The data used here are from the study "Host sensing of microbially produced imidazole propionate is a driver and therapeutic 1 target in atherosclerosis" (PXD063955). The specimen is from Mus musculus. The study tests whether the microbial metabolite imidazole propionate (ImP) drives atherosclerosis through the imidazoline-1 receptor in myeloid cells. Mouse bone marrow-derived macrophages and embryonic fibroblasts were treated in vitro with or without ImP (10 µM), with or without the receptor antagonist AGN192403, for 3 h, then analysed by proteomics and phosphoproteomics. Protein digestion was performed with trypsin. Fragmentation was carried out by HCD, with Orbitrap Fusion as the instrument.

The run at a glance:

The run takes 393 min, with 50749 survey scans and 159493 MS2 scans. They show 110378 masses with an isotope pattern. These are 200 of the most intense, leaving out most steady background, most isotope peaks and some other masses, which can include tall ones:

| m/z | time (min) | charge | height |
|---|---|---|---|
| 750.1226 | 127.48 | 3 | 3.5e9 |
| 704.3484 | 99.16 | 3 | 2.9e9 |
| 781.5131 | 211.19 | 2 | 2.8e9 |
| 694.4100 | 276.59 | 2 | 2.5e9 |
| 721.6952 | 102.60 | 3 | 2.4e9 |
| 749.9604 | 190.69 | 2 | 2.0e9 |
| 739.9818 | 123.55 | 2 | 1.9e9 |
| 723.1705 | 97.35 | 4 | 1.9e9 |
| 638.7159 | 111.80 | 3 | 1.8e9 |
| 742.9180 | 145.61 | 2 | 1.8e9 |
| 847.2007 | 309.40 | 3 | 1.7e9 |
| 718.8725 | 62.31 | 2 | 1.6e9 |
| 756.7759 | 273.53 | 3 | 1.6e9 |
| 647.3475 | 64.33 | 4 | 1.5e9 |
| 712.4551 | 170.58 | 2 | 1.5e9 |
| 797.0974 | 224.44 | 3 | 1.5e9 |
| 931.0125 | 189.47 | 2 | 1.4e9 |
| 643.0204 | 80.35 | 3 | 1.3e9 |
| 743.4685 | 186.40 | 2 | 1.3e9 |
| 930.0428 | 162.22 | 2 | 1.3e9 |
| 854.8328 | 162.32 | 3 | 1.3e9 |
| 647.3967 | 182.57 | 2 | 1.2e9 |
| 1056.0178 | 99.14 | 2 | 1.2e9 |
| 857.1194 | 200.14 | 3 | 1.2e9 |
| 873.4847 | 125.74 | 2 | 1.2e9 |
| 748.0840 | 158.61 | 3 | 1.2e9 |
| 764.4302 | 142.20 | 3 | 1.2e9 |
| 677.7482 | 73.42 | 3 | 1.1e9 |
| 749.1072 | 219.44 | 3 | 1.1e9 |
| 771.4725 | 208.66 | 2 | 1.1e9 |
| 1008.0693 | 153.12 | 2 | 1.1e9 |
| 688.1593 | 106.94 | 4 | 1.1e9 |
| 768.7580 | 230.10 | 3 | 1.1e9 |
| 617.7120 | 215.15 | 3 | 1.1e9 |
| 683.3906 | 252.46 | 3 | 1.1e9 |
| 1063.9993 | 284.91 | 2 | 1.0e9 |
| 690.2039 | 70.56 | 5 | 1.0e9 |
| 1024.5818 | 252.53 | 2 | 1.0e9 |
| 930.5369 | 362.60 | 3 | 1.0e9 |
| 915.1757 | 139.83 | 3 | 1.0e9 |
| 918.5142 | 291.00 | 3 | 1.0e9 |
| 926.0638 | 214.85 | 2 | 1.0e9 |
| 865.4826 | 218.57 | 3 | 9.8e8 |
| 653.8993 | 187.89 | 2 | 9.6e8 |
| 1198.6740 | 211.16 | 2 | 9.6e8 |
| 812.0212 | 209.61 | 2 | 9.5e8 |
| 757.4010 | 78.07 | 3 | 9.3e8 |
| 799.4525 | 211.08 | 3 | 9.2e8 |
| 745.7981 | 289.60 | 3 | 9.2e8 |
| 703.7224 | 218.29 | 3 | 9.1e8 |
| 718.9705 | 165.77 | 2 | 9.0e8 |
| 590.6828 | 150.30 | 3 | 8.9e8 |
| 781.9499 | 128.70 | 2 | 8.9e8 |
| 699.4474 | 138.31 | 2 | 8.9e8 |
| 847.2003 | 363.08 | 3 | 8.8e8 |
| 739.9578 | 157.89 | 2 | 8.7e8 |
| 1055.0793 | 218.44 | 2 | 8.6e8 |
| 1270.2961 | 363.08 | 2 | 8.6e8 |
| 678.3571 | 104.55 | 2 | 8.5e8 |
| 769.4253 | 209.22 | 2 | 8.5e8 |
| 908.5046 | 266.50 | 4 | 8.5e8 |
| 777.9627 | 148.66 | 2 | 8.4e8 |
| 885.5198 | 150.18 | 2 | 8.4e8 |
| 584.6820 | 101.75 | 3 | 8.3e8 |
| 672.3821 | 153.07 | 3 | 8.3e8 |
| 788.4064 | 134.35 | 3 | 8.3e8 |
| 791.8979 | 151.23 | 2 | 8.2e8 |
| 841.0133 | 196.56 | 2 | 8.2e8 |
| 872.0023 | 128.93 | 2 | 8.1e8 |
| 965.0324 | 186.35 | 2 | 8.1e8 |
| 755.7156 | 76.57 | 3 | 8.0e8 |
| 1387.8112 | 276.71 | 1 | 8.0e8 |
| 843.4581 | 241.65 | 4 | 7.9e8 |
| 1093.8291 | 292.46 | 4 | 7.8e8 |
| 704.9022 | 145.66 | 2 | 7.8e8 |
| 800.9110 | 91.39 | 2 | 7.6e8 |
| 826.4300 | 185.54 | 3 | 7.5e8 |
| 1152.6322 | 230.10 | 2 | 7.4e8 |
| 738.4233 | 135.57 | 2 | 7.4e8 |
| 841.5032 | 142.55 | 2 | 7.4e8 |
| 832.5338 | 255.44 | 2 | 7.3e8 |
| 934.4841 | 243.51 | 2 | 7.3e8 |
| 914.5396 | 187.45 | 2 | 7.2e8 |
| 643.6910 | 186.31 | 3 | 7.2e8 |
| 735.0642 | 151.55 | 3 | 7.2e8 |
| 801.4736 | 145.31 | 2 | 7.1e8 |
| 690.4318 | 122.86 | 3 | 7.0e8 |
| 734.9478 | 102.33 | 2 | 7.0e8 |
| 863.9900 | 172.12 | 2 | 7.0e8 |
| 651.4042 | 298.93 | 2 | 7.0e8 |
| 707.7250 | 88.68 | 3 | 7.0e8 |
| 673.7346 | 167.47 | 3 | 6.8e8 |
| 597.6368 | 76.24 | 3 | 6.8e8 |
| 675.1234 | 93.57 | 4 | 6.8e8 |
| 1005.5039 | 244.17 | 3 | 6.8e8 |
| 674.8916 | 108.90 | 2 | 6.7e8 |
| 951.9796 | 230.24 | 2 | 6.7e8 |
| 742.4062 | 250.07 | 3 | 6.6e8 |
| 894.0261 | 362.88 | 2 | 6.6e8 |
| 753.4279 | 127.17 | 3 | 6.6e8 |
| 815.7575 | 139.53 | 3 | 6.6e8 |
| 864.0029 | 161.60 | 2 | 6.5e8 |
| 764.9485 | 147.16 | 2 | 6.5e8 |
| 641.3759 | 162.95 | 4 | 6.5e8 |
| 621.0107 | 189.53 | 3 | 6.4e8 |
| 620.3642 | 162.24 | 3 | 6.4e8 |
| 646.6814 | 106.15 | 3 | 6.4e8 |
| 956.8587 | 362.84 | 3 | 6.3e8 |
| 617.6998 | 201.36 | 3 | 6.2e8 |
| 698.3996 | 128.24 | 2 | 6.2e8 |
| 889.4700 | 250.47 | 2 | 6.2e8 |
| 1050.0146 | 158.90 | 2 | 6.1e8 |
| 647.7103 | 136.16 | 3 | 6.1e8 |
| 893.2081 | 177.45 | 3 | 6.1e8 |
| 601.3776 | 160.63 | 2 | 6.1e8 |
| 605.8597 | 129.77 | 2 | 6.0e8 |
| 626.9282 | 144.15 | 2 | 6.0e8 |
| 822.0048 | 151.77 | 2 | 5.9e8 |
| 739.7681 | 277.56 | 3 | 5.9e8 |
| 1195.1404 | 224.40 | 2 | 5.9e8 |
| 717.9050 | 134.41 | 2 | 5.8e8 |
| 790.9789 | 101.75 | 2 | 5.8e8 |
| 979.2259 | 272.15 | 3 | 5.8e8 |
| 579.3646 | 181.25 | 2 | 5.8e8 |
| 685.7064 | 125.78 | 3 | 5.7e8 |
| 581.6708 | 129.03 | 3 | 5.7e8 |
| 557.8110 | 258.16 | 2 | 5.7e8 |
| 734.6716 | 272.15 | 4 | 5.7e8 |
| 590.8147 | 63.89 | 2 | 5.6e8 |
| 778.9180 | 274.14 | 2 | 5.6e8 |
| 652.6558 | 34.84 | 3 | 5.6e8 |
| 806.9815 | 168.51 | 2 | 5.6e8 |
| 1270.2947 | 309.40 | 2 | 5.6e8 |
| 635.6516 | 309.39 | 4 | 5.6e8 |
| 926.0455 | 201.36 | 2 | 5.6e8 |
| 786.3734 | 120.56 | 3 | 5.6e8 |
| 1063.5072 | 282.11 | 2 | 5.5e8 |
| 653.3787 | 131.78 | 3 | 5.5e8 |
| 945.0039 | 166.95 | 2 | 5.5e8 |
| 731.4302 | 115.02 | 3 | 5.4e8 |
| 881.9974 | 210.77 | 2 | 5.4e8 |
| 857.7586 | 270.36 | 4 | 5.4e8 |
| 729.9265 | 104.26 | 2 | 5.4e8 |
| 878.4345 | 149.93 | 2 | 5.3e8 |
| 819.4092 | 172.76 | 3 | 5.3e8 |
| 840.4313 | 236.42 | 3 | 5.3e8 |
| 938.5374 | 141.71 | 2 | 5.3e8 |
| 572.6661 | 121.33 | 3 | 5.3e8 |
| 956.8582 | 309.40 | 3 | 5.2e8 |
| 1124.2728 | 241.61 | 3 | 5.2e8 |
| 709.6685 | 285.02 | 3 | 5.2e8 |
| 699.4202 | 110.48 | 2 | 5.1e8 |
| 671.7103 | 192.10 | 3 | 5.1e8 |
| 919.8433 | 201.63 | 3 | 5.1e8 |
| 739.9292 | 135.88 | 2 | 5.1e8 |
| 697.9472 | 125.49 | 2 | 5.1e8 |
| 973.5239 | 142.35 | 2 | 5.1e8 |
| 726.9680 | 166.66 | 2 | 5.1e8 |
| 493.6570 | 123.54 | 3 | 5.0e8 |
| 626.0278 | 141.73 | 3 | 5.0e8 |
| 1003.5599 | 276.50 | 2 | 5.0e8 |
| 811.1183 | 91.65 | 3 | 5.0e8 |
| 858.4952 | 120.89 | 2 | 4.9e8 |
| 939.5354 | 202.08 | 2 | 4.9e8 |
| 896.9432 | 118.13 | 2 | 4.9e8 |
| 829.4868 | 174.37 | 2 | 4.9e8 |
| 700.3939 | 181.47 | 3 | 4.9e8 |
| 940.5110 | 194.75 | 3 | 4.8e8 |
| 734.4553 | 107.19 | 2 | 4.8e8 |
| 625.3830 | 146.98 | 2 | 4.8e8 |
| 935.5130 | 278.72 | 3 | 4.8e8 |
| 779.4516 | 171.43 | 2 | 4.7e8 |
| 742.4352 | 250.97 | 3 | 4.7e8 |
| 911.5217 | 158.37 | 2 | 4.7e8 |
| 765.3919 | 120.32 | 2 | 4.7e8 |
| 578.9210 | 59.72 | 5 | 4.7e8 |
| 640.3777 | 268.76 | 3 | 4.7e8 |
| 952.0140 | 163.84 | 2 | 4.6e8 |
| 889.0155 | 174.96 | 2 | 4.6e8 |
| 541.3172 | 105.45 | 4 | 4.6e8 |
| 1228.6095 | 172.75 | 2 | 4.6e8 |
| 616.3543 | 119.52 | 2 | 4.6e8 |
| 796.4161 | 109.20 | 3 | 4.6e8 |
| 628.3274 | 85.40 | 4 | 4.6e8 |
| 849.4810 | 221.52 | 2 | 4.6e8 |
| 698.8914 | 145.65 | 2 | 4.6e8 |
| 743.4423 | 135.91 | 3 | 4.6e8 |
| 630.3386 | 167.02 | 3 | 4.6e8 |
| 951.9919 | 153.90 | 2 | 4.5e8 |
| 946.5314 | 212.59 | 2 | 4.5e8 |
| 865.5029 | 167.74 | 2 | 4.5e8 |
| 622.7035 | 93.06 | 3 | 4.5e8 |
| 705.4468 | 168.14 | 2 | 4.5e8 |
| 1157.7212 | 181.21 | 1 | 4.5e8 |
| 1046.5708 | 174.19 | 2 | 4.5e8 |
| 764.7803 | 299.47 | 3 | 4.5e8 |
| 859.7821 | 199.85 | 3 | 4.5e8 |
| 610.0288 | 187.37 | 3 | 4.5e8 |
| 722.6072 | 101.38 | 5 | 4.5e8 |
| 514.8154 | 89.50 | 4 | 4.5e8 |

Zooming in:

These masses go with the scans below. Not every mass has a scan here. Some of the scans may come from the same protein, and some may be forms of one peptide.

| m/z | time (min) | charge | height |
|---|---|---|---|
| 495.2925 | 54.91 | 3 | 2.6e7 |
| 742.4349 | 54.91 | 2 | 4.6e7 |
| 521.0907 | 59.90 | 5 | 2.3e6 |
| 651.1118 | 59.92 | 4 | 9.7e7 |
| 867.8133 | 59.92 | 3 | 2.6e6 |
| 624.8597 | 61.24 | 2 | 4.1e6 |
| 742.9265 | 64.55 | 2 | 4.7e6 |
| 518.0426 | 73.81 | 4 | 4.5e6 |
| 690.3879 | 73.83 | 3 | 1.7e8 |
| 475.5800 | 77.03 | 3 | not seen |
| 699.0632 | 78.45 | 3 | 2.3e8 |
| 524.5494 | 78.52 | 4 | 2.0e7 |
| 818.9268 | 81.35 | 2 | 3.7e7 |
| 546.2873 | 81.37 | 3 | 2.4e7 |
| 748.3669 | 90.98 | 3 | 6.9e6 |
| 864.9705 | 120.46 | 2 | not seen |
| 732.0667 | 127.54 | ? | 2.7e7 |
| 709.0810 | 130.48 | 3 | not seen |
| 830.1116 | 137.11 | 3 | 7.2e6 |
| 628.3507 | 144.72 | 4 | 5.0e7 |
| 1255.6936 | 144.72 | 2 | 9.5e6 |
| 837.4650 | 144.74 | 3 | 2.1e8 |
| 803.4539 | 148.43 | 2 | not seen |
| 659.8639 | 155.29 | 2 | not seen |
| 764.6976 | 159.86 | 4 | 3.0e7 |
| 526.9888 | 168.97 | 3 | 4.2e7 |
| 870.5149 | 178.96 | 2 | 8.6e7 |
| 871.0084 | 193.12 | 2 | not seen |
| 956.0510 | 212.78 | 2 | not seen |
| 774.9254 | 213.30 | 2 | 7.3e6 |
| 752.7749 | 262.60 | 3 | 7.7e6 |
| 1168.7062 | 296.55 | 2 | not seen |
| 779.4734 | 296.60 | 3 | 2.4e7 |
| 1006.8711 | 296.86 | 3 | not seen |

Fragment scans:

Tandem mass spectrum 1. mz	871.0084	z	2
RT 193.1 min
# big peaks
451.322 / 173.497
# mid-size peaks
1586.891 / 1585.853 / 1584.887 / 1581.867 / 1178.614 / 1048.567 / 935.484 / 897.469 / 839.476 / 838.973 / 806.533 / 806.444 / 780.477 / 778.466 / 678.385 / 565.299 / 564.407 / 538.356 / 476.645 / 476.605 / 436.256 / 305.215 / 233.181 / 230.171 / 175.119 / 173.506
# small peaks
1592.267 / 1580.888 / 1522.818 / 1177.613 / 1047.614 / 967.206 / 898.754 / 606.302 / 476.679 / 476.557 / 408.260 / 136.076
Peptide: [+304.2071]-MELQEIQ[+0.9840]LK[+304.2071] (50%); alternatively [+304.2071]-MEIQEIQ[+0.9840]LK[+304.2071] (50%)
From: Tropomyosin alpha-1 chain (Tpm1, P58771) (or a close relative)
Peak assignments for the leading candidate: 451.322 is y(1)+, 564.407 is y(2)+, 806.533 is y(4)+, 436.256 is b(1)+, 565.299 is b(2)+, 678.385 is b(3)+, 806.444 is b(4)+, 935.484 is b(5)+, 1048.567 is b(6)+, 1177.613 is b(7)+, 408.260 is a(1)+, 305.215 is whole tag, 1178.614 is b(7)+ M+1

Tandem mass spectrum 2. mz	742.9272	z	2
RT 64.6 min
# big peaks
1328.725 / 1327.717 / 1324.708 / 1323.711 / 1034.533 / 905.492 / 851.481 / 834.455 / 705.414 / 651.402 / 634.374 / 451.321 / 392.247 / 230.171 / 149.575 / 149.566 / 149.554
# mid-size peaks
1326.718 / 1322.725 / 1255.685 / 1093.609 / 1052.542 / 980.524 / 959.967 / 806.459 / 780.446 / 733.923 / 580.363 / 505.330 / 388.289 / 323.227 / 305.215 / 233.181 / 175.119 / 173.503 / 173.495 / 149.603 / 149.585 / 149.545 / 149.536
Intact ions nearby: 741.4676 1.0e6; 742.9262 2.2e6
Peptide: [+304.2071]-SLEAQ[+0.9840]AEK[+304.2071] (99%)
From: Tropomyosin alpha-1 chain (Tpm1, P58771) (or a close relative)
Peak assignments: 451.321 is y(1)+, 580.363 is y(2)+, 651.402 is y(3)+, 780.446 is y(4)+, 851.481 is y(5)+, 980.524 is y(6)+, 1093.609 is y(7)+, 392.247 is b(1)+, 505.330 is b(2)+, 634.374 is b(3)+, 705.414 is b(4)+, 834.455 is b(5)+, 905.492 is b(6)+, 1034.533 is b(7)+, 806.459 is a(5)+, 733.923 is precursor-H2O++, 305.215 is whole tag

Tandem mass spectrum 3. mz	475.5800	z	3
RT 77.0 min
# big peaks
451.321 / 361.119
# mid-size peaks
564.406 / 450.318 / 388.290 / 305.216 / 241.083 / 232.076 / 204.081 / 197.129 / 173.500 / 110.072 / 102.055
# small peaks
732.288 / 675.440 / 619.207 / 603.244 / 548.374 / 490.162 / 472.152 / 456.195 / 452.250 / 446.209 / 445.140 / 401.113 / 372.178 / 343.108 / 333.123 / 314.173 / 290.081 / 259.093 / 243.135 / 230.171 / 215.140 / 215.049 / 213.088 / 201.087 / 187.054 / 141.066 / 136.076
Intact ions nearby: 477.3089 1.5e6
Peptide: C[+57.0215]AELEEELK[+304.2071] (99%)
From: Tropomyosin alpha-1 chain (Tpm1, P58771)
Peak assignments: 451.321 is y(1)+, 564.406 is y(2)+, 232.076 is b(2)+, 361.119 is b(3)+, 603.244 is b(5)+, 732.288 is b(6)+, 675.440 is y(3)-H2O+, 343.108 is b(3)-H2O+, 456.195 is b(4)-H2O+, 204.081 is a(2)+, 333.123 is a(3)+, 201.087 is int(AE), 215.140 is int(EL-CO), 241.083 is int(EE-H2O), 243.135 is int(EL), 259.093 is int(EE), 314.173 is int(AEL), 372.178 is int(ELE), 102.055 is imm. E, 305.216 is whole tag

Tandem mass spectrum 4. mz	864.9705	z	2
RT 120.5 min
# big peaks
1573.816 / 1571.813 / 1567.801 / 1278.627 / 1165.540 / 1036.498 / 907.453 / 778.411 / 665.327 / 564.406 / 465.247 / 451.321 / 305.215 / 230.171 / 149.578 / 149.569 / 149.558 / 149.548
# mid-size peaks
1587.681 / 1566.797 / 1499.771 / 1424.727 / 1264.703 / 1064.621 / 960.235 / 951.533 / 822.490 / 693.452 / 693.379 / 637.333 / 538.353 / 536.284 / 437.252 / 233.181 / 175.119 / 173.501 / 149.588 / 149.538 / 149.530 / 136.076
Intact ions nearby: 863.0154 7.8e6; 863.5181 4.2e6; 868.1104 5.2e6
Compared with scan 3, the neutral mass is about 304.21 Da heavier. Shared peaks include scan 3's y(1)+ and y(2)+. Shifted by that mass: that scan's b(2)+ to 536.284, b(3)+ to 665.327, b(5)+ to 907.453, b(6)+ to 1036.498.
Peptide: [+304.2071]-C[+57.0215]AELEEELK[+304.2071] (99%)
From: Tropomyosin alpha-1 chain (Tpm1, P58771)
Peak assignments: 451.321 is y(1)+, 564.406 is y(2)+, 693.452 is y(3)+, 822.490 is y(4)+, 951.533 is y(5)+, 1064.621 is y(6)+, 1264.703 is y(8)+, 465.247 is b(1)+, 536.284 is b(2)+, 665.327 is b(3)+, 778.411 is b(4)+, 907.453 is b(5)+, 1036.498 is b(6)+, 1165.540 is b(7)+, 1278.627 is b(8)+, 437.252 is a(1)+, 637.333 is a(3)+, 305.215 is whole tag

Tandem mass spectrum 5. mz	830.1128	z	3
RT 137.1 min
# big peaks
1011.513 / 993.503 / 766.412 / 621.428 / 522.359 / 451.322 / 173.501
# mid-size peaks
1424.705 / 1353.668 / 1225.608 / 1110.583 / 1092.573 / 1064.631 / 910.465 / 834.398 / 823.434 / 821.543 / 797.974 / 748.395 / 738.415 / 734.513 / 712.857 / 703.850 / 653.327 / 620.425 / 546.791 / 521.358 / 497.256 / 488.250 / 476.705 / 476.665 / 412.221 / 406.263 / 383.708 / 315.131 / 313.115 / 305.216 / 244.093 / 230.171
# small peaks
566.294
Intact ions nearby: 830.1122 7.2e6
Peptide: [+304.2071]-TC[+57.0215]SIGSTVDQANESIVAK[+304.2071] (99%)
From: Rac GTPase-activating protein 1 (Racgap1, Q9WVM1)
Peak assignments: 451.322 is y(1)+, 522.359 is y(2)+, 621.428 is y(3)+, 734.513 is y(4)+, 821.543 is y(5)+, 1064.631 is y(7)+, 406.263 is b(1)+, 566.294 is b(2)+, 653.327 is b(3)+, 766.412 is b(4)+, 823.434 is b(5)+, 910.465 is b(6)+, 1011.513 is b(7)+, 1110.583 is b(8)+, 1225.608 is b(9)+, 1353.668 is b(10)+, 1424.705 is b(11)+, 748.395 is b(4)-H2O+, 993.503 is b(7)-H2O+, 1092.573 is b(8)-H2O+, 738.415 is a(4)+, 244.093 is int(DQ), 315.131 is int(DQA), 305.216 is whole tag

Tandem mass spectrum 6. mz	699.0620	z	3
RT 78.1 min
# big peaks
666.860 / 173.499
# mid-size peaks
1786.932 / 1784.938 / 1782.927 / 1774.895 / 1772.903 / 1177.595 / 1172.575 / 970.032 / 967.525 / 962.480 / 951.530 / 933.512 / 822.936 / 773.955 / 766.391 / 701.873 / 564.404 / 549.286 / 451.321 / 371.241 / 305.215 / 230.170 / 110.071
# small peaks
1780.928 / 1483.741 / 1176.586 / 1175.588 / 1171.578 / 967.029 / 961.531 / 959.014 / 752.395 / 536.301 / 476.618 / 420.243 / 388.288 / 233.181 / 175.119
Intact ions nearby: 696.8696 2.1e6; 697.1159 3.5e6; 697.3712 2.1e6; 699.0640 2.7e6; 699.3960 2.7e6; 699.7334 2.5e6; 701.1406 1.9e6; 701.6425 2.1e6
Peptide: [+304.2071]-EDK[+304.2071]YEEEIK[+304.2071] (99%)
From: Tropomyosin alpha-1 chain (Tpm1, P58771) (or a close relative)
Peak assignments: 451.321 is y(1)+, 564.404 is y(2)+, 951.530 is y(5)+, 773.955 is y(7)++, 549.286 is b(2)+, 701.873 is b(6)++, 766.391 is b(7)++, 822.936 is b(8)++, 305.215 is whole tag

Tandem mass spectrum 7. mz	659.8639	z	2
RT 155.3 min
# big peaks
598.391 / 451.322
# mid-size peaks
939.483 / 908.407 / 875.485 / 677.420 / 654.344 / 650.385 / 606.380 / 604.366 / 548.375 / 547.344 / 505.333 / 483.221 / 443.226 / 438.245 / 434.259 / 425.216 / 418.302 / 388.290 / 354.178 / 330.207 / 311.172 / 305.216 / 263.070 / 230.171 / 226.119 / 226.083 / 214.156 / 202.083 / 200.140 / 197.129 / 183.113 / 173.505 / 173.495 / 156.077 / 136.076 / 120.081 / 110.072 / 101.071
Peptide: none found

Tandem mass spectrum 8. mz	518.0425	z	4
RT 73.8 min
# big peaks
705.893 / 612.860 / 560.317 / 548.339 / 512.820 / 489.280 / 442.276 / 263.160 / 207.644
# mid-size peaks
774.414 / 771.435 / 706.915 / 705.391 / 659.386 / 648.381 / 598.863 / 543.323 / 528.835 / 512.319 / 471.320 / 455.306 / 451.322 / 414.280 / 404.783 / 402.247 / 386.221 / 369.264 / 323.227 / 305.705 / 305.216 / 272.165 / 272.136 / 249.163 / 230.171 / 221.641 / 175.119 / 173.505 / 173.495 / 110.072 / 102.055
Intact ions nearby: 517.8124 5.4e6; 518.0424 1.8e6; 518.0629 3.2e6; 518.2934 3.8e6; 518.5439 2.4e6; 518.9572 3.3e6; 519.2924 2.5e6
Peptide: [+304.2071]-K[+304.2071]ATDAEADVASLNR (99%)
From: Tropomyosin alpha-1 chain (Tpm1, P58771) (or a close relative)
Peak assignments: 175.119 is y(1)+, 402.247 is y(3)+, 489.280 is y(4)+, 560.317 is y(5)+, 659.386 is y(6)+, 774.414 is y(7)+, 369.264 is b(1)++, 404.783 is b(2)++, 455.306 is b(3)++, 512.820 is b(4)++, 548.339 is b(5)++, 612.860 is b(6)++, 648.381 is b(7)++, 705.893 is b(8)++, 272.136 is y(2)-NH3+, 102.055 is imm. E, 305.216 is whole tag

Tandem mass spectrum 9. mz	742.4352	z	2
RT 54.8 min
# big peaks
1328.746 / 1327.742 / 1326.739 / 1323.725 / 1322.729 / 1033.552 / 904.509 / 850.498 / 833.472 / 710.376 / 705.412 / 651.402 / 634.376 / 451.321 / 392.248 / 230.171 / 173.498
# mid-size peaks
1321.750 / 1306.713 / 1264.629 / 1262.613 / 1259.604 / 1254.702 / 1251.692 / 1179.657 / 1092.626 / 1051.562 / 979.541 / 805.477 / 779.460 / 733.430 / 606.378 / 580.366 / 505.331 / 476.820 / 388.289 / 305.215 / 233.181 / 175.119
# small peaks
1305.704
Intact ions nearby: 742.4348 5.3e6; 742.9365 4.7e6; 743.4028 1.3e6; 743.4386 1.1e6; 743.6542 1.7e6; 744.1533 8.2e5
Compared with scan 2, this peptide measures about 0.98 Da lighter. The peaks in common include scan 2's b(1)+, b(2)+, b(3)+, b(4)+, y(1)+, y(2)+ and y(3)+. Shifted by that mass: scan 2's b(5)+ to 833.472, b(6)+ to 904.509, b(7)+ to 1033.552, y(4)+ to 779.460, y(5)+ to 850.498.
Peptide: [+304.2071]-SLEAQAEK[+304.2071] (99%)
From: Tropomyosin alpha-1 chain (Tpm1, P58771) (or a close relative)
Peak assignments: 451.321 is y(1)+, 580.366 is y(2)+, 651.402 is y(3)+, 779.460 is y(4)+, 850.498 is y(5)+, 979.541 is y(6)+, 1092.626 is y(7)+, 392.248 is b(1)+, 505.331 is b(2)+, 634.376 is b(3)+, 705.412 is b(4)+, 833.472 is b(5)+, 904.509 is b(6)+, 1033.552 is b(7)+, 606.378 is a(3)+, 805.477 is a(5)+, 733.430 is precursor-H2O++, 305.215 is whole tag

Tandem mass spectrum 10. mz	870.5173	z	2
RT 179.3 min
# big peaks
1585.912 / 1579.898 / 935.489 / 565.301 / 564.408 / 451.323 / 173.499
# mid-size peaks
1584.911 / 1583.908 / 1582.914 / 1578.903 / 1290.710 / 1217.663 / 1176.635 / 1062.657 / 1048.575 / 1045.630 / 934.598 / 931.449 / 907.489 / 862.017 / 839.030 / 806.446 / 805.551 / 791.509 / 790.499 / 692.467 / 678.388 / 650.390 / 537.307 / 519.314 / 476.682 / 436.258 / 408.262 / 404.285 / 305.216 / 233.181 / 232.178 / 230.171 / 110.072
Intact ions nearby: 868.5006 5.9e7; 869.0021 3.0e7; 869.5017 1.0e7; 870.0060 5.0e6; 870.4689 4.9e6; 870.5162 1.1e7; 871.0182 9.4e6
Peptide: [+304.2071]-MELQEIQLK[+304.2071] (50%); alternatively [+304.2071]-MEIQEIQLK[+304.2071] (50%)
From: Tropomyosin alpha-1 chain (Tpm1, P58771) (or a close relative)
Peak assignments for the leading candidate: 451.323 is y(1)+, 564.408 is y(2)+, 692.467 is y(3)+, 805.551 is y(4)+, 934.598 is y(5)+, 1062.657 is y(6)+, 436.258 is b(1)+, 565.301 is b(2)+, 678.388 is b(3)+, 806.446 is b(4)+, 935.489 is b(5)+, 1048.575 is b(6)+, 1176.635 is b(7)+, 1045.630 is y(6)-NH3+, 408.262 is a(1)+, 537.307 is a(2)+, 650.390 is a(3)+, 907.489 is a(5)+, 305.216 is whole tag

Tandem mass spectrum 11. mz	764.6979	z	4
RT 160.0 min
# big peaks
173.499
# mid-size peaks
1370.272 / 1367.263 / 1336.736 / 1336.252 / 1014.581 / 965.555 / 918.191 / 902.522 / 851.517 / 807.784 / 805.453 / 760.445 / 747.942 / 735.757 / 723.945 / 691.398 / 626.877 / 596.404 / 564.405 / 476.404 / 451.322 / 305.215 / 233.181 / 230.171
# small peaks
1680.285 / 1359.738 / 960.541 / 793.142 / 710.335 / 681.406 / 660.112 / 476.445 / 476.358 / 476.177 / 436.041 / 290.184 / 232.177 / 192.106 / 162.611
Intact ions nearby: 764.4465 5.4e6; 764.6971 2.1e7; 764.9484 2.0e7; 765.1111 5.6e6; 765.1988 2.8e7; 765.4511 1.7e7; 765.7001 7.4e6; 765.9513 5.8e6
Peptide: [+304.2071]-LK[+304.2071]GTEDELDK[+304.2071]YSEALK[+304.2071] (99%)
From: Tropomyosin alpha-1 chain (Tpm1, P58771) (or a close relative)
Peak assignments: 451.322 is y(1)+, 564.405 is y(2)+, 851.517 is y(5)+, 1014.581 is y(6)+, 723.945 is y(7)++, 902.522 is y(10)++, 626.877 is b(6)++, 691.398 is b(7)++, 747.942 is b(8)++, 805.453 is b(9)++, 681.406 is b(10)+++, 735.757 is b(11)+++, 807.784 is b(13)+++, 760.445 is precursor-NH3++++, 305.215 is whole tag

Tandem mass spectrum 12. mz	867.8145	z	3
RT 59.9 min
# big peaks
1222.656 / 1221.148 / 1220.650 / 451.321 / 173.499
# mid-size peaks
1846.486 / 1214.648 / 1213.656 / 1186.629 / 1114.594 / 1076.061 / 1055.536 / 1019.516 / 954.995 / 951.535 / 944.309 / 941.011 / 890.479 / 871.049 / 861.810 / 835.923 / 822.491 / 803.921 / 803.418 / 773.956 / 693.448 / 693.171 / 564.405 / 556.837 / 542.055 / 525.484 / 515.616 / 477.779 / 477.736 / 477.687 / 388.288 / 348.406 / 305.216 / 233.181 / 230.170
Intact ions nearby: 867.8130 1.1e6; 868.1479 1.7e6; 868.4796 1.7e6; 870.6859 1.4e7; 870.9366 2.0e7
Against scan 6, this peptide measures about 506.26 Da heavier. The peaks in common include scan 6's y(1)+, y(2)+, y(5)+ and y(7)++. Shifted by that mass, divided by the ion's charge: scan 6's b(2)+ to 1055.536 (b(6)+ here), b(6)++ to 954.995 (b(10)++ here), b(7)++ to 1019.516 (b(11)++ here), b(8)++ to 1076.061 (b(12)++ here).
Peptide: YSQK[+304.2071]EDK[+304.2071]YEEEIK[+304.2071] (99%)
From: Tropomyosin alpha-1 chain (Tpm1, P58771) (or a close relative)
Peak assignments: 451.321 is y(1)+, 564.405 is y(2)+, 693.448 is y(3)+, 822.491 is y(4)+, 951.535 is y(5)+, 1114.594 is y(6)+, 773.956 is y(7)++, 1055.536 is b(6)+, 890.479 is b(9)++, 954.995 is b(10)++, 1019.516 is b(11)++, 1076.061 is b(12)++, 861.810 is precursor-H2O+++, 305.216 is whole tag

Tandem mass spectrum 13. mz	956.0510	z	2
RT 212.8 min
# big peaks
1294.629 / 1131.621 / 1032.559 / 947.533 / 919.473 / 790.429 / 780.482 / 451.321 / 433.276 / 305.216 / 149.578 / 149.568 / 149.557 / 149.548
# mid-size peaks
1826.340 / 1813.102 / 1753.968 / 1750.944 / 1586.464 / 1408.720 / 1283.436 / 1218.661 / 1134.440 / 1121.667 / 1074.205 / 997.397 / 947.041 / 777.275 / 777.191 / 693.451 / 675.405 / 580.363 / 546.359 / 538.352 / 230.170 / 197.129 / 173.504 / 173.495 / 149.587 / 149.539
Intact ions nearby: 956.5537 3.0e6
Peptide: [+304.2071]-QLEDELVSLQ[+0.9840]K[+304.2071] (99%)
From: Tropomyosin alpha-1 chain (Tpm1, P58771)
Peak assignments: 451.321 is y(1)+, 580.363 is y(2)+, 693.451 is y(3)+, 780.482 is y(4)+, 1121.667 is y(7)+, 433.276 is b(1)+, 546.359 is b(2)+, 675.405 is b(3)+, 790.429 is b(4)+, 919.473 is b(5)+, 1032.559 is b(6)+, 1131.621 is b(7)+, 1218.661 is b(8)+, 947.041 is precursor-H2O++, 947.533 is precursor-NH3++, 305.216 is whole tag

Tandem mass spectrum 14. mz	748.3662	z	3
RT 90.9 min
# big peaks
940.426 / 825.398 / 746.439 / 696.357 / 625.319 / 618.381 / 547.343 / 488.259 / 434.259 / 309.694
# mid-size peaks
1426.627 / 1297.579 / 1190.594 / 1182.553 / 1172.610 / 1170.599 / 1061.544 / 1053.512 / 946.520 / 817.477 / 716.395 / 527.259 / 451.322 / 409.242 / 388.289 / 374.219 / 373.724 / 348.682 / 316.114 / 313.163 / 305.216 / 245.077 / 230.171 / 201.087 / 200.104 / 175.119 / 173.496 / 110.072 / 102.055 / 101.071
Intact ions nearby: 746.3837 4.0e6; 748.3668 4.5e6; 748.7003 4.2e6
Peptide: [+304.2071]-ELAQAEDELDEAHNQAR (99%)
From: Coiled-coil domain-containing protein 102A (Ccdc102a, Q3TMW1)
Peak assignments: 175.119 is y(1)+, 374.219 is y(3)+, 488.259 is y(4)+, 625.319 is y(5)+, 313.163 is y(5)++, 696.357 is y(6)+, 348.682 is y(6)++, 825.398 is y(7)+, 940.426 is y(8)+, 1053.512 is y(9)+, 527.259 is y(9)++, 1182.553 is y(10)+, 1297.579 is y(11)+, 1426.627 is y(12)+, 434.259 is b(1)+, 547.343 is b(2)+, 618.381 is b(3)+, 746.439 is b(4)+, 817.477 is b(5)+, 946.520 is b(6)+, 1061.544 is b(7)+, 1190.594 is b(8)+, 200.104 is int(AQ), 201.087 is int(AE), 245.077 is int(ED), 316.114 is int(AED), 101.071 is imm. Q, 102.055 is imm. E, 110.072 is imm. H, 305.216 is whole tag

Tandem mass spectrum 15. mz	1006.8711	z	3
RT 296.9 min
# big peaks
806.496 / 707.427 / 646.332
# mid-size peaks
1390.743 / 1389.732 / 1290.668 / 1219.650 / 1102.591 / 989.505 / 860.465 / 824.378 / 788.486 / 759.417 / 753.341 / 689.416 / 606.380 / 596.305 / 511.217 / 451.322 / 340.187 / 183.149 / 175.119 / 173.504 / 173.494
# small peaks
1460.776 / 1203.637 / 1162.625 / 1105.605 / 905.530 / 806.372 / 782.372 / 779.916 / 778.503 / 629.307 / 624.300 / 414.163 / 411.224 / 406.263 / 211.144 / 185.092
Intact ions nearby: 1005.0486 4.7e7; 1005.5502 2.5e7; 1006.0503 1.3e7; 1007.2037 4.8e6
Peptide: [+304.2071]-TTVTVPSDGGPIEAVSTIETLPSWTR (99%)
From: Rac GTPase-activating protein 1 (Racgap1, Q9WVM1)
Peak assignments: 175.119 is y(1)+, 646.332 is y(5)+, 759.417 is y(6)+, 860.465 is y(7)+, 989.505 is y(8)+, 1102.591 is y(9)+, 1203.637 is y(10)+, 1290.668 is y(11)+, 1389.732 is y(12)+, 1460.776 is y(13)+, 406.263 is b(1)+, 606.380 is b(3)+, 707.427 is b(4)+, 806.496 is b(5)+, 1105.605 is b(8)+, 1162.625 is b(9)+, 1219.650 is b(10)+, 629.307 is y(5)-NH3+, 689.416 is b(4)-H2O+, 788.486 is b(5)-H2O+, 778.503 is a(5)+, 183.149 is int(PI-CO), 185.092 is int(PS), 211.144 is int(PI), 340.187 is int(PIE), 411.224 is int(PIEA), 414.163 is int(PSDGG), 511.217 is int(PSDGGP), 1390.743 is y(12)+ M+1

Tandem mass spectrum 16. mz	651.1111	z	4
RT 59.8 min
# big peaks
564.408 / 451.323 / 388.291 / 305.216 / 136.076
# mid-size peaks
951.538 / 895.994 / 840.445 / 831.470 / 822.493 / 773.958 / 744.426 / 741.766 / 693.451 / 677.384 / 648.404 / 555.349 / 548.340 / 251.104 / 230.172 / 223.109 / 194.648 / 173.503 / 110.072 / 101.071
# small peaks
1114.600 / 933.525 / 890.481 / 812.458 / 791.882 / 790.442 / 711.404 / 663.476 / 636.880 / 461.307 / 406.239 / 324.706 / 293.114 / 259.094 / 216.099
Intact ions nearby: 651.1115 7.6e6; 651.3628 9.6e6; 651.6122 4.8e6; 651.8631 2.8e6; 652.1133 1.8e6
Same neutral mass as scan 12, at another charge and at about the same time. Recurring here: scan 12's b(9)++, y(1)+, y(2)+, y(3)+, y(4)+, y(5)+, y(6)+ and y(7)++.
Peptide: YSQK[+304.2071]EDK[+304.2071]YEEEIK[+304.2071] (99%)
From: Tropomyosin alpha-1 chain (Tpm1, P58771) (or a close relative)
Peak assignments: 451.323 is y(1)+, 564.408 is y(2)+, 693.451 is y(3)+, 822.493 is y(4)+, 951.538 is y(5)+, 1114.600 is y(6)+, 773.958 is y(7)++, 831.470 is y(8)++, 895.994 is y(9)++, 741.766 is y(10)+++, 251.104 is b(2)+, 406.239 is b(4)++, 744.426 is b(7)++, 890.481 is b(9)++, 933.525 is y(5)-H2O+, 223.109 is a(2)+, 216.099 is int(SQ), 259.094 is int(EE), 293.114 is int(YE), 548.340 is int(DK[+304.2071]), 648.404 is int(SQK[+304.2071]), 677.384 is int(K[+304.2071]ED), 711.404 is int(DK[+304.2071]Y), 840.445 is int(EDK[+304.2071]Y), 101.071 is imm. Q, 136.076 is imm. Y, 305.216 is whole tag

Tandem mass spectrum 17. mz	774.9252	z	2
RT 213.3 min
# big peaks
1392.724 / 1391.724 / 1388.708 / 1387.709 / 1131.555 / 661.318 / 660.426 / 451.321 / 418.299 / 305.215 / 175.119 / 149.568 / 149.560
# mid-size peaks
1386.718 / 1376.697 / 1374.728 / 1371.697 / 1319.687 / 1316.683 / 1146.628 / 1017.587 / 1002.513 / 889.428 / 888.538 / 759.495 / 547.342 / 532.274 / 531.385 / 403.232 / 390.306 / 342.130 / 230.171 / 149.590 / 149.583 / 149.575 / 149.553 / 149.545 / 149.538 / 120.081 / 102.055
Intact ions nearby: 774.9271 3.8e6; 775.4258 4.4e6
Peptide: [+304.2071]-IQ[+0.9840]LVEEELDR (99%)
From: Tropomyosin alpha-1 chain (Tpm1, P58771) (or a close relative)
Peak assignments: 175.119 is y(1)+, 403.232 is y(3)+, 532.274 is y(4)+, 661.318 is y(5)+, 889.428 is y(7)+, 1002.513 is y(8)+, 1131.555 is y(9)+, 418.299 is b(1)+, 547.342 is b(2)+, 660.426 is b(3)+, 759.495 is b(4)+, 888.538 is b(5)+, 1017.587 is b(6)+, 1146.628 is b(7)+, 1374.728 is b(9)+, 390.306 is a(1)+, 102.055 is imm. E, 305.215 is whole tag

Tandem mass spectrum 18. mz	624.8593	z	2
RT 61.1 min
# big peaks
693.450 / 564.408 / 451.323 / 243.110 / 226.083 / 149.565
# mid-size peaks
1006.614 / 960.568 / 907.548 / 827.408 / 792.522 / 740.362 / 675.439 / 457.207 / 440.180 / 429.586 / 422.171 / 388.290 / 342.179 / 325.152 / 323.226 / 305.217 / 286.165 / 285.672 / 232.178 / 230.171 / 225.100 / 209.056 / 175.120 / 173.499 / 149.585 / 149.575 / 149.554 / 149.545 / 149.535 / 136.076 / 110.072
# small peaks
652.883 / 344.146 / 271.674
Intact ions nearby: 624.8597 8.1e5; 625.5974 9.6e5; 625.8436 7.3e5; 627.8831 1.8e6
Peptide: NQVDVEIK[+304.2071] (99%)
From: Rac GTPase-activating protein 1 (Racgap1, Q9WVM1)
Peak assignments: 451.323 is y(1)+, 564.408 is y(2)+, 693.450 is y(3)+, 792.522 is y(4)+, 907.548 is y(5)+, 1006.614 is y(6)+, 243.110 is b(2)+, 342.179 is b(3)+, 457.207 is b(4)+, 675.439 is y(3)-H2O+, 225.100 is b(2)-H2O+, 226.083 is b(2)-NH3+, 325.152 is b(3)-NH3+, 440.180 is b(4)-NH3+, 344.146 is int(DVE), 305.217 is whole tag

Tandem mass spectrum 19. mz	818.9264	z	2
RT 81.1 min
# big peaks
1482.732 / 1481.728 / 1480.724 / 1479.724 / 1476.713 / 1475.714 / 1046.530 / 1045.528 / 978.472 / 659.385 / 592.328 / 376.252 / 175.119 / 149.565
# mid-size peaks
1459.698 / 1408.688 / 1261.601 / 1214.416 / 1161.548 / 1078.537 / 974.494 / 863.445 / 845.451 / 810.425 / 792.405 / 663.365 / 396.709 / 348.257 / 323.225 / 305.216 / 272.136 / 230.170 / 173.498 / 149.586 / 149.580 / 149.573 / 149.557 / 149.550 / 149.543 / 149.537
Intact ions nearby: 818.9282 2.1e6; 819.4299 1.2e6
Peptide: [+304.2071]-ATDAEADVASLNR (99%)
From: Tropomyosin alpha-1 chain (Tpm1, P58771) (or a close relative)
Peak assignments: 175.119 is y(1)+, 659.385 is y(6)+, 845.451 is y(8)+, 974.494 is y(9)+, 1045.528 is y(10)+, 1261.601 is y(12)+, 376.252 is b(1)+, 592.328 is b(3)+, 663.365 is b(4)+, 792.405 is b(5)+, 863.445 is b(6)+, 978.472 is b(7)+, 272.136 is y(2)-NH3+, 348.257 is a(1)+, 305.216 is whole tag, 1046.530 is y(10)+ M+1

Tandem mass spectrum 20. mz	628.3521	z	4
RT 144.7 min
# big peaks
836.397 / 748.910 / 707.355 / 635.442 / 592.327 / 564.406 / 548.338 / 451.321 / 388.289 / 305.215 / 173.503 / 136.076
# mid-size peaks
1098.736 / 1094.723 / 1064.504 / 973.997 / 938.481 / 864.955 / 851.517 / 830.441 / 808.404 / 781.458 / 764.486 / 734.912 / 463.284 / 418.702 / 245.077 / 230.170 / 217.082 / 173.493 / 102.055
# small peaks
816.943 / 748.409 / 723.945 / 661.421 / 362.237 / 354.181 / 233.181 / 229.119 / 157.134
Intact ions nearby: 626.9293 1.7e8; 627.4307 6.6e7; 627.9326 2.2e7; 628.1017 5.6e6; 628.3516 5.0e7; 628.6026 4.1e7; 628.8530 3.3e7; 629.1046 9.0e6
Relative to scan 11, this peptide measures about 545.38 Da lighter. The peaks in common include scan 11's y(1)+, y(2)+, y(5)+ and y(7)++.
Peptide: [+304.2071]-GTEDELDK[+304.2071]YSEALK[+304.2071] (99%)
From: Tropomyosin alpha-1 chain (Tpm1, P58771) (or a close relative)
Peak assignments: 451.321 is y(1)+, 564.406 is y(2)+, 635.442 is y(3)+, 764.486 is y(4)+, 851.517 is y(5)+, 723.945 is y(7)++, 781.458 is y(8)++, 362.237 is b(1)+, 463.284 is b(2)+, 592.327 is b(3)+, 707.355 is b(4)+, 836.397 is b(5)+, 1064.504 is b(7)+, 748.910 is b(8)++, 830.441 is b(9)++, 938.481 is b(11)++, 973.997 is b(12)++, 864.955 is b(10)-H2O++, 808.404 is a(5)+, 217.082 is int(SE), 229.119 is int(LD), 245.077 is int(ED), 548.338 is int(DK[+304.2071]), 661.421 is int(LDK[+304.2071]), 102.055 is imm. E, 136.076 is imm. Y, 305.215 is whole tag

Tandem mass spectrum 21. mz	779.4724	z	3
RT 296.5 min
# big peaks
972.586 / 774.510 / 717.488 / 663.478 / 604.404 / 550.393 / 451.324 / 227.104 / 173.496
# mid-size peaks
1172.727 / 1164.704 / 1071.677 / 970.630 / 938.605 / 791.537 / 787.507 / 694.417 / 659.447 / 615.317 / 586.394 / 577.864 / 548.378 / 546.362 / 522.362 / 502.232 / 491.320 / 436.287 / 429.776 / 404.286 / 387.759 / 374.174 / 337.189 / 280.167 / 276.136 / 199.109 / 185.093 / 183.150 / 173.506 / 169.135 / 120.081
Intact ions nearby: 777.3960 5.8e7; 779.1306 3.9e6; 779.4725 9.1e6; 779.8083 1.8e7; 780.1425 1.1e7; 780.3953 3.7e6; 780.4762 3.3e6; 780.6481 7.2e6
Peptide: [+304.2071]-VSLLGPVTTPEFQLVK[+304.2071] (99%)
From: Rac GTPase-activating protein 1 (Racgap1, Q9WVM1)
Peak assignments: 451.324 is y(1)+, 550.393 is y(2)+, 663.478 is y(3)+, 791.537 is y(4)+, 938.605 is y(5)+, 1164.704 is y(7)+, 404.286 is b(1)+, 491.320 is b(2)+, 604.404 is b(3)+, 717.488 is b(4)+, 774.510 is b(5)+, 970.630 is b(7)+, 1071.677 is b(8)+, 1172.727 is b(9)+, 387.759 is y(4)-NH3++, 586.394 is b(3)-H2O+, 199.109 is int(TP), 227.104 is int(PE), 276.136 is int(FQ), 374.174 is int(PEF), 502.232 is int(PEFQ), 615.317 is int(PEFQL), 120.081 is imm. F

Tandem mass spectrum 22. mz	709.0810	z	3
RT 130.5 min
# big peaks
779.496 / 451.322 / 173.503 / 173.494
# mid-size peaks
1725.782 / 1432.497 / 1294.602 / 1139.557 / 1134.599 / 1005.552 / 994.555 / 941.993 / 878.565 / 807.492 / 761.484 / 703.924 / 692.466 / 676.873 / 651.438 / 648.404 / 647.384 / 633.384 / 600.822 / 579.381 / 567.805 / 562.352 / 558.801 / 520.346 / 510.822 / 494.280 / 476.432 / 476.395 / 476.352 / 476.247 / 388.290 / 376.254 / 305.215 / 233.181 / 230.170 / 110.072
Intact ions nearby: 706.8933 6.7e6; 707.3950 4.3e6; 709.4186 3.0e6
Peptide: SK[+304.2071]QLEDELVSLQK[+304.2071] (99%)
From: Tropomyosin alpha-1 chain (Tpm1, P58771)
Peak assignments: 451.322 is y(1)+, 579.381 is y(2)+, 692.466 is y(3)+, 779.496 is y(4)+, 878.565 is y(5)+, 520.346 is b(2)+, 648.404 is b(3)+, 761.484 is b(4)+, 1005.552 is b(6)+, 1134.599 is b(7)+, 567.805 is b(7)++, 562.352 is y(2)-NH3+, 494.280 is b(6)-H2O++, 558.801 is b(7)-H2O++, 305.215 is whole tag

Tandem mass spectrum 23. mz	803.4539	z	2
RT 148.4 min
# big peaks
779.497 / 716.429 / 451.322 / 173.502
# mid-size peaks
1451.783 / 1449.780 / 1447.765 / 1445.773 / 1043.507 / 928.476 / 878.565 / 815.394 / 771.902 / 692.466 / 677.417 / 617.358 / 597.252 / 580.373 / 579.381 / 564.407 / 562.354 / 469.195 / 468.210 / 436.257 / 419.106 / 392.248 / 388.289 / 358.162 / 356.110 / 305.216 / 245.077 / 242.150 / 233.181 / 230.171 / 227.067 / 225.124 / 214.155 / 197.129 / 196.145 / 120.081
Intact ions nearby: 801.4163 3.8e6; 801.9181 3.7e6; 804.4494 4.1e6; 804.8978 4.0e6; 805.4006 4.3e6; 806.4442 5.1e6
Compared with scan 22, this peptide measures about 519.33 Da lighter. The peaks in common include scan 22's y(1)+, y(2)+, y(3)+, y(4)+ and y(5)+. Moved by the same mass: scan 22's b(4)+ to 242.150 (b(2)+ here).
Peptide: QLEDELVSLQK[+304.2071] (99%)
From: Tropomyosin alpha-1 chain (Tpm1, P58771)
Peak assignments: 451.322 is y(1)+, 579.381 is y(2)+, 692.466 is y(3)+, 779.497 is y(4)+, 878.565 is y(5)+, 242.150 is b(2)+, 562.354 is y(2)-NH3+, 225.124 is b(2)-NH3+, 468.210 is b(4)-H2O+, 469.195 is b(4)-NH3+, 597.252 is b(5)-H2O+, 214.155 is a(2)+, 358.162 is int(LED), 305.216 is whole tag

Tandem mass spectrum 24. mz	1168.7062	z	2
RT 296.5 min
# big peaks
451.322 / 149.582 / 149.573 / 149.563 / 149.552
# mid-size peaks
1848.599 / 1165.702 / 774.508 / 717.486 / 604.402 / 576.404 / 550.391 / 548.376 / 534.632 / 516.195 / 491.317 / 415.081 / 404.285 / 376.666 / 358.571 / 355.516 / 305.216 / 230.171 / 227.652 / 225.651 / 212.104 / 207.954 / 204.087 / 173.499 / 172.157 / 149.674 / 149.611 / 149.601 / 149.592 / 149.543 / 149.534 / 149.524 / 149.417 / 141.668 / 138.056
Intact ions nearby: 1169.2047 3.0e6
Same neutral mass as scan 21, at another charge and at about the same time. The peaks in common include that scan's b(1)+, b(2)+, b(3)+, b(4)+, b(5)+, y(1)+ and y(2)+.
Peptide: [+304.2071]-VSLLGPVTTPEFQLVK[+304.2071] (90%)
From: Rac GTPase-activating protein 1 (Racgap1, Q9WVM1)
Peak assignments: 451.322 is y(1)+, 550.391 is y(2)+, 404.285 is b(1)+, 491.317 is b(2)+, 604.402 is b(3)+, 717.486 is b(4)+, 774.508 is b(5)+, 576.404 is a(3)+, 305.216 is whole tag

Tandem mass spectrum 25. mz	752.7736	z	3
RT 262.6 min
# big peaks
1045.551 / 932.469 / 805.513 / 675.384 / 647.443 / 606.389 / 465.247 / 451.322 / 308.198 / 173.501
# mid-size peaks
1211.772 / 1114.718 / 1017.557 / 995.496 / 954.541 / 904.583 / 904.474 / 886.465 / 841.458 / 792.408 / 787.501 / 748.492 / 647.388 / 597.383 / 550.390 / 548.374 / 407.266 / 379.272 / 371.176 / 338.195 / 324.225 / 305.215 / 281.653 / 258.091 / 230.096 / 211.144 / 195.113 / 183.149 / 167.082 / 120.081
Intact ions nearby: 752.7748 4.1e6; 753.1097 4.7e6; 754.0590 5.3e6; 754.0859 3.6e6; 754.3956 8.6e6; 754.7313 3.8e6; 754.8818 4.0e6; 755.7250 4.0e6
Peptide: [+304.2071]-C[+57.0215]PLPC[+57.0215]IPPLVGTPVK[+304.2071] (99%)
From: Rac GTPase-activating protein 1 (Racgap1, Q9WVM1)
Peak assignments: 451.322 is y(1)+, 550.390 is y(2)+, 647.443 is y(3)+, 324.225 is y(3)++, 748.492 is y(4)+, 805.513 is y(5)+, 904.583 is y(6)+, 1114.718 is y(8)+, 1211.772 is y(9)+, 606.389 is y(9)++, 465.247 is b(1)+, 675.384 is b(3)+, 932.469 is b(5)+, 1045.551 is b(6)+, 787.501 is y(5)-H2O+, 597.383 is y(9)-H2O++, 647.388 is a(3)+, 904.474 is a(5)+, 1017.557 is a(6)+, 183.149 is int(PL-CO), 195.113 is int(PP), 211.144 is int(PL), 230.096 is int(PC[+57.0215]-CO), 258.091 is int(PC[+57.0215]), 308.198 is int(PLP), 371.176 is int(LPC[+57.0215]), 407.266 is int(PPLV), 305.215 is whole tag

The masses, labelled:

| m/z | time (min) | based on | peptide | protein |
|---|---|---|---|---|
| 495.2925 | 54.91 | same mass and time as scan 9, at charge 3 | [+304.2071]-SLEAQAEK[+304.2071] | Tpm1 (or a close relative) |
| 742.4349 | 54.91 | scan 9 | [+304.2071]-SLEAQAEK[+304.2071] | Tpm1 (or a close relative) |
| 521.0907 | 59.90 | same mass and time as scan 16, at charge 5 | YSQK[+304.2071]EDK[+304.2071]YEEEIK[+304.2071] | Tpm1 (or a close relative) |
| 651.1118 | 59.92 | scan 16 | YSQK[+304.2071]EDK[+304.2071]YEEEIK[+304.2071] | Tpm1 (or a close relative) |
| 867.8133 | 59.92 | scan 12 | YSQK[+304.2071]EDK[+304.2071]YEEEIK[+304.2071] | Tpm1 (or a close relative) |
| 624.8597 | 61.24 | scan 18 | NQVDVEIK[+304.2071] | Racgap1 |
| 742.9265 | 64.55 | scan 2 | [+304.2071]-SLEAQ[+0.9840]AEK[+304.2071] | Tpm1 (or a close relative) |
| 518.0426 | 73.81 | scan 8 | [+304.2071]-K[+304.2071]ATDAEADVASLNR | Tpm1 (or a close relative) |
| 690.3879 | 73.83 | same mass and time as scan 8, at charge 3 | [+304.2071]-K[+304.2071]ATDAEADVASLNR | Tpm1 (or a close relative) |
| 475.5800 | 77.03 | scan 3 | C[+57.0215]AELEEELK[+304.2071] | Tpm1 |
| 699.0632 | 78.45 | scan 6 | [+304.2071]-EDK[+304.2071]YEEEIK[+304.2071] | Tpm1 (or a close relative) |
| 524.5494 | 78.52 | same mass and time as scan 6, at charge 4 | [+304.2071]-EDK[+304.2071]YEEEIK[+304.2071] | Tpm1 (or a close relative) |
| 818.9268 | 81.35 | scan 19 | [+304.2071]-ATDAEADVASLNR | Tpm1 (or a close relative) |
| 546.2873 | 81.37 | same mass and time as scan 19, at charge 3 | [+304.2071]-ATDAEADVASLNR | Tpm1 (or a close relative) |
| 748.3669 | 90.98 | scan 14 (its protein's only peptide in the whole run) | [+304.2071]-ELAQAEDELDEAHNQAR | Ccdc102a (rests on one peptide) |
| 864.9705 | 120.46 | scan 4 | [+304.2071]-C[+57.0215]AELEEELK[+304.2071] | Tpm1 |
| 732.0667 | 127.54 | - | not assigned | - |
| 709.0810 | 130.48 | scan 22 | SK[+304.2071]QLEDELVSLQK[+304.2071] | Tpm1 |
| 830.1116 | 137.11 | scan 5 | [+304.2071]-TC[+57.0215]SIGSTVDQANESIVAK[+304.2071] | Racgap1 |
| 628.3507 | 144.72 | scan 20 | [+304.2071]-GTEDELDK[+304.2071]YSEALK[+304.2071] | Tpm1 (or a close relative) |
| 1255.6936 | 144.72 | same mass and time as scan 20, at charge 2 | [+304.2071]-GTEDELDK[+304.2071]YSEALK[+304.2071] | Tpm1 (or a close relative) |
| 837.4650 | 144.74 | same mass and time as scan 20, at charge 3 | [+304.2071]-GTEDELDK[+304.2071]YSEALK[+304.2071] | Tpm1 (or a close relative) |
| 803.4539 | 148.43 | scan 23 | QLEDELVSLQK[+304.2071] | Tpm1 |
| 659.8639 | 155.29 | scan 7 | not assigned | - |
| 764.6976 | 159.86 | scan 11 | [+304.2071]-LK[+304.2071]GTEDELDK[+304.2071]YSEALK[+304.2071] | Tpm1 (or a close relative) |
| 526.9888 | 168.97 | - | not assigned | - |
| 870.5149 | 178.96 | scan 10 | [+304.2071]-MELQEIQLK[+304.2071] (I or L uncertain) | Tpm1 (or a close relative) |
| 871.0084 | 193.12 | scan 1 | [+304.2071]-MELQEIQ[+0.9840]LK[+304.2071] (I or L uncertain) | Tpm1 (or a close relative) |
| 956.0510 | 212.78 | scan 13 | [+304.2071]-QLEDELVSLQ[+0.9840]K[+304.2071] | Tpm1 |
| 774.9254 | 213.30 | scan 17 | [+304.2071]-IQ[+0.9840]LVEEELDR | Tpm1 (or a close relative) |
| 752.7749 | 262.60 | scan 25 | [+304.2071]-C[+57.0215]PLPC[+57.0215]IPPLVGTPVK[+304.2071] | Racgap1 |
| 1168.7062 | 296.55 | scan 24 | [+304.2071]-VSLLGPVTTPEFQLVK[+304.2071] | Racgap1 |
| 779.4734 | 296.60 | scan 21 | [+304.2071]-VSLLGPVTTPEFQLVK[+304.2071] | Racgap1 |
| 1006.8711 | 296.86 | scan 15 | [+304.2071]-TTVTVPSDGGPIEAVSTIETLPSWTR | Racgap1 |

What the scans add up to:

- Scans 1, 2, 3, 4, 6, 8, 9, 10, 11, 12, 13, 16, 17, 19, 20, 22 and 23: 12 peptides of Tropomyosin alpha-1 chain (Tpm1, P58771). These scans cover residues 36-48, 50-65, 77-90, 92-101, 141-149, 190-198 and 206-226 of its 284 residues. 9 of the peptides could also come from a close relative.
- Scans 5, 15, 18, 21, 24 and 25: 5 peptides of Rac GTPase-activating protein 1 (Racgap1, Q9WVM1). These scans cover residues 78-85, 202-245, 332-346 and 569-584 of its 628 residues.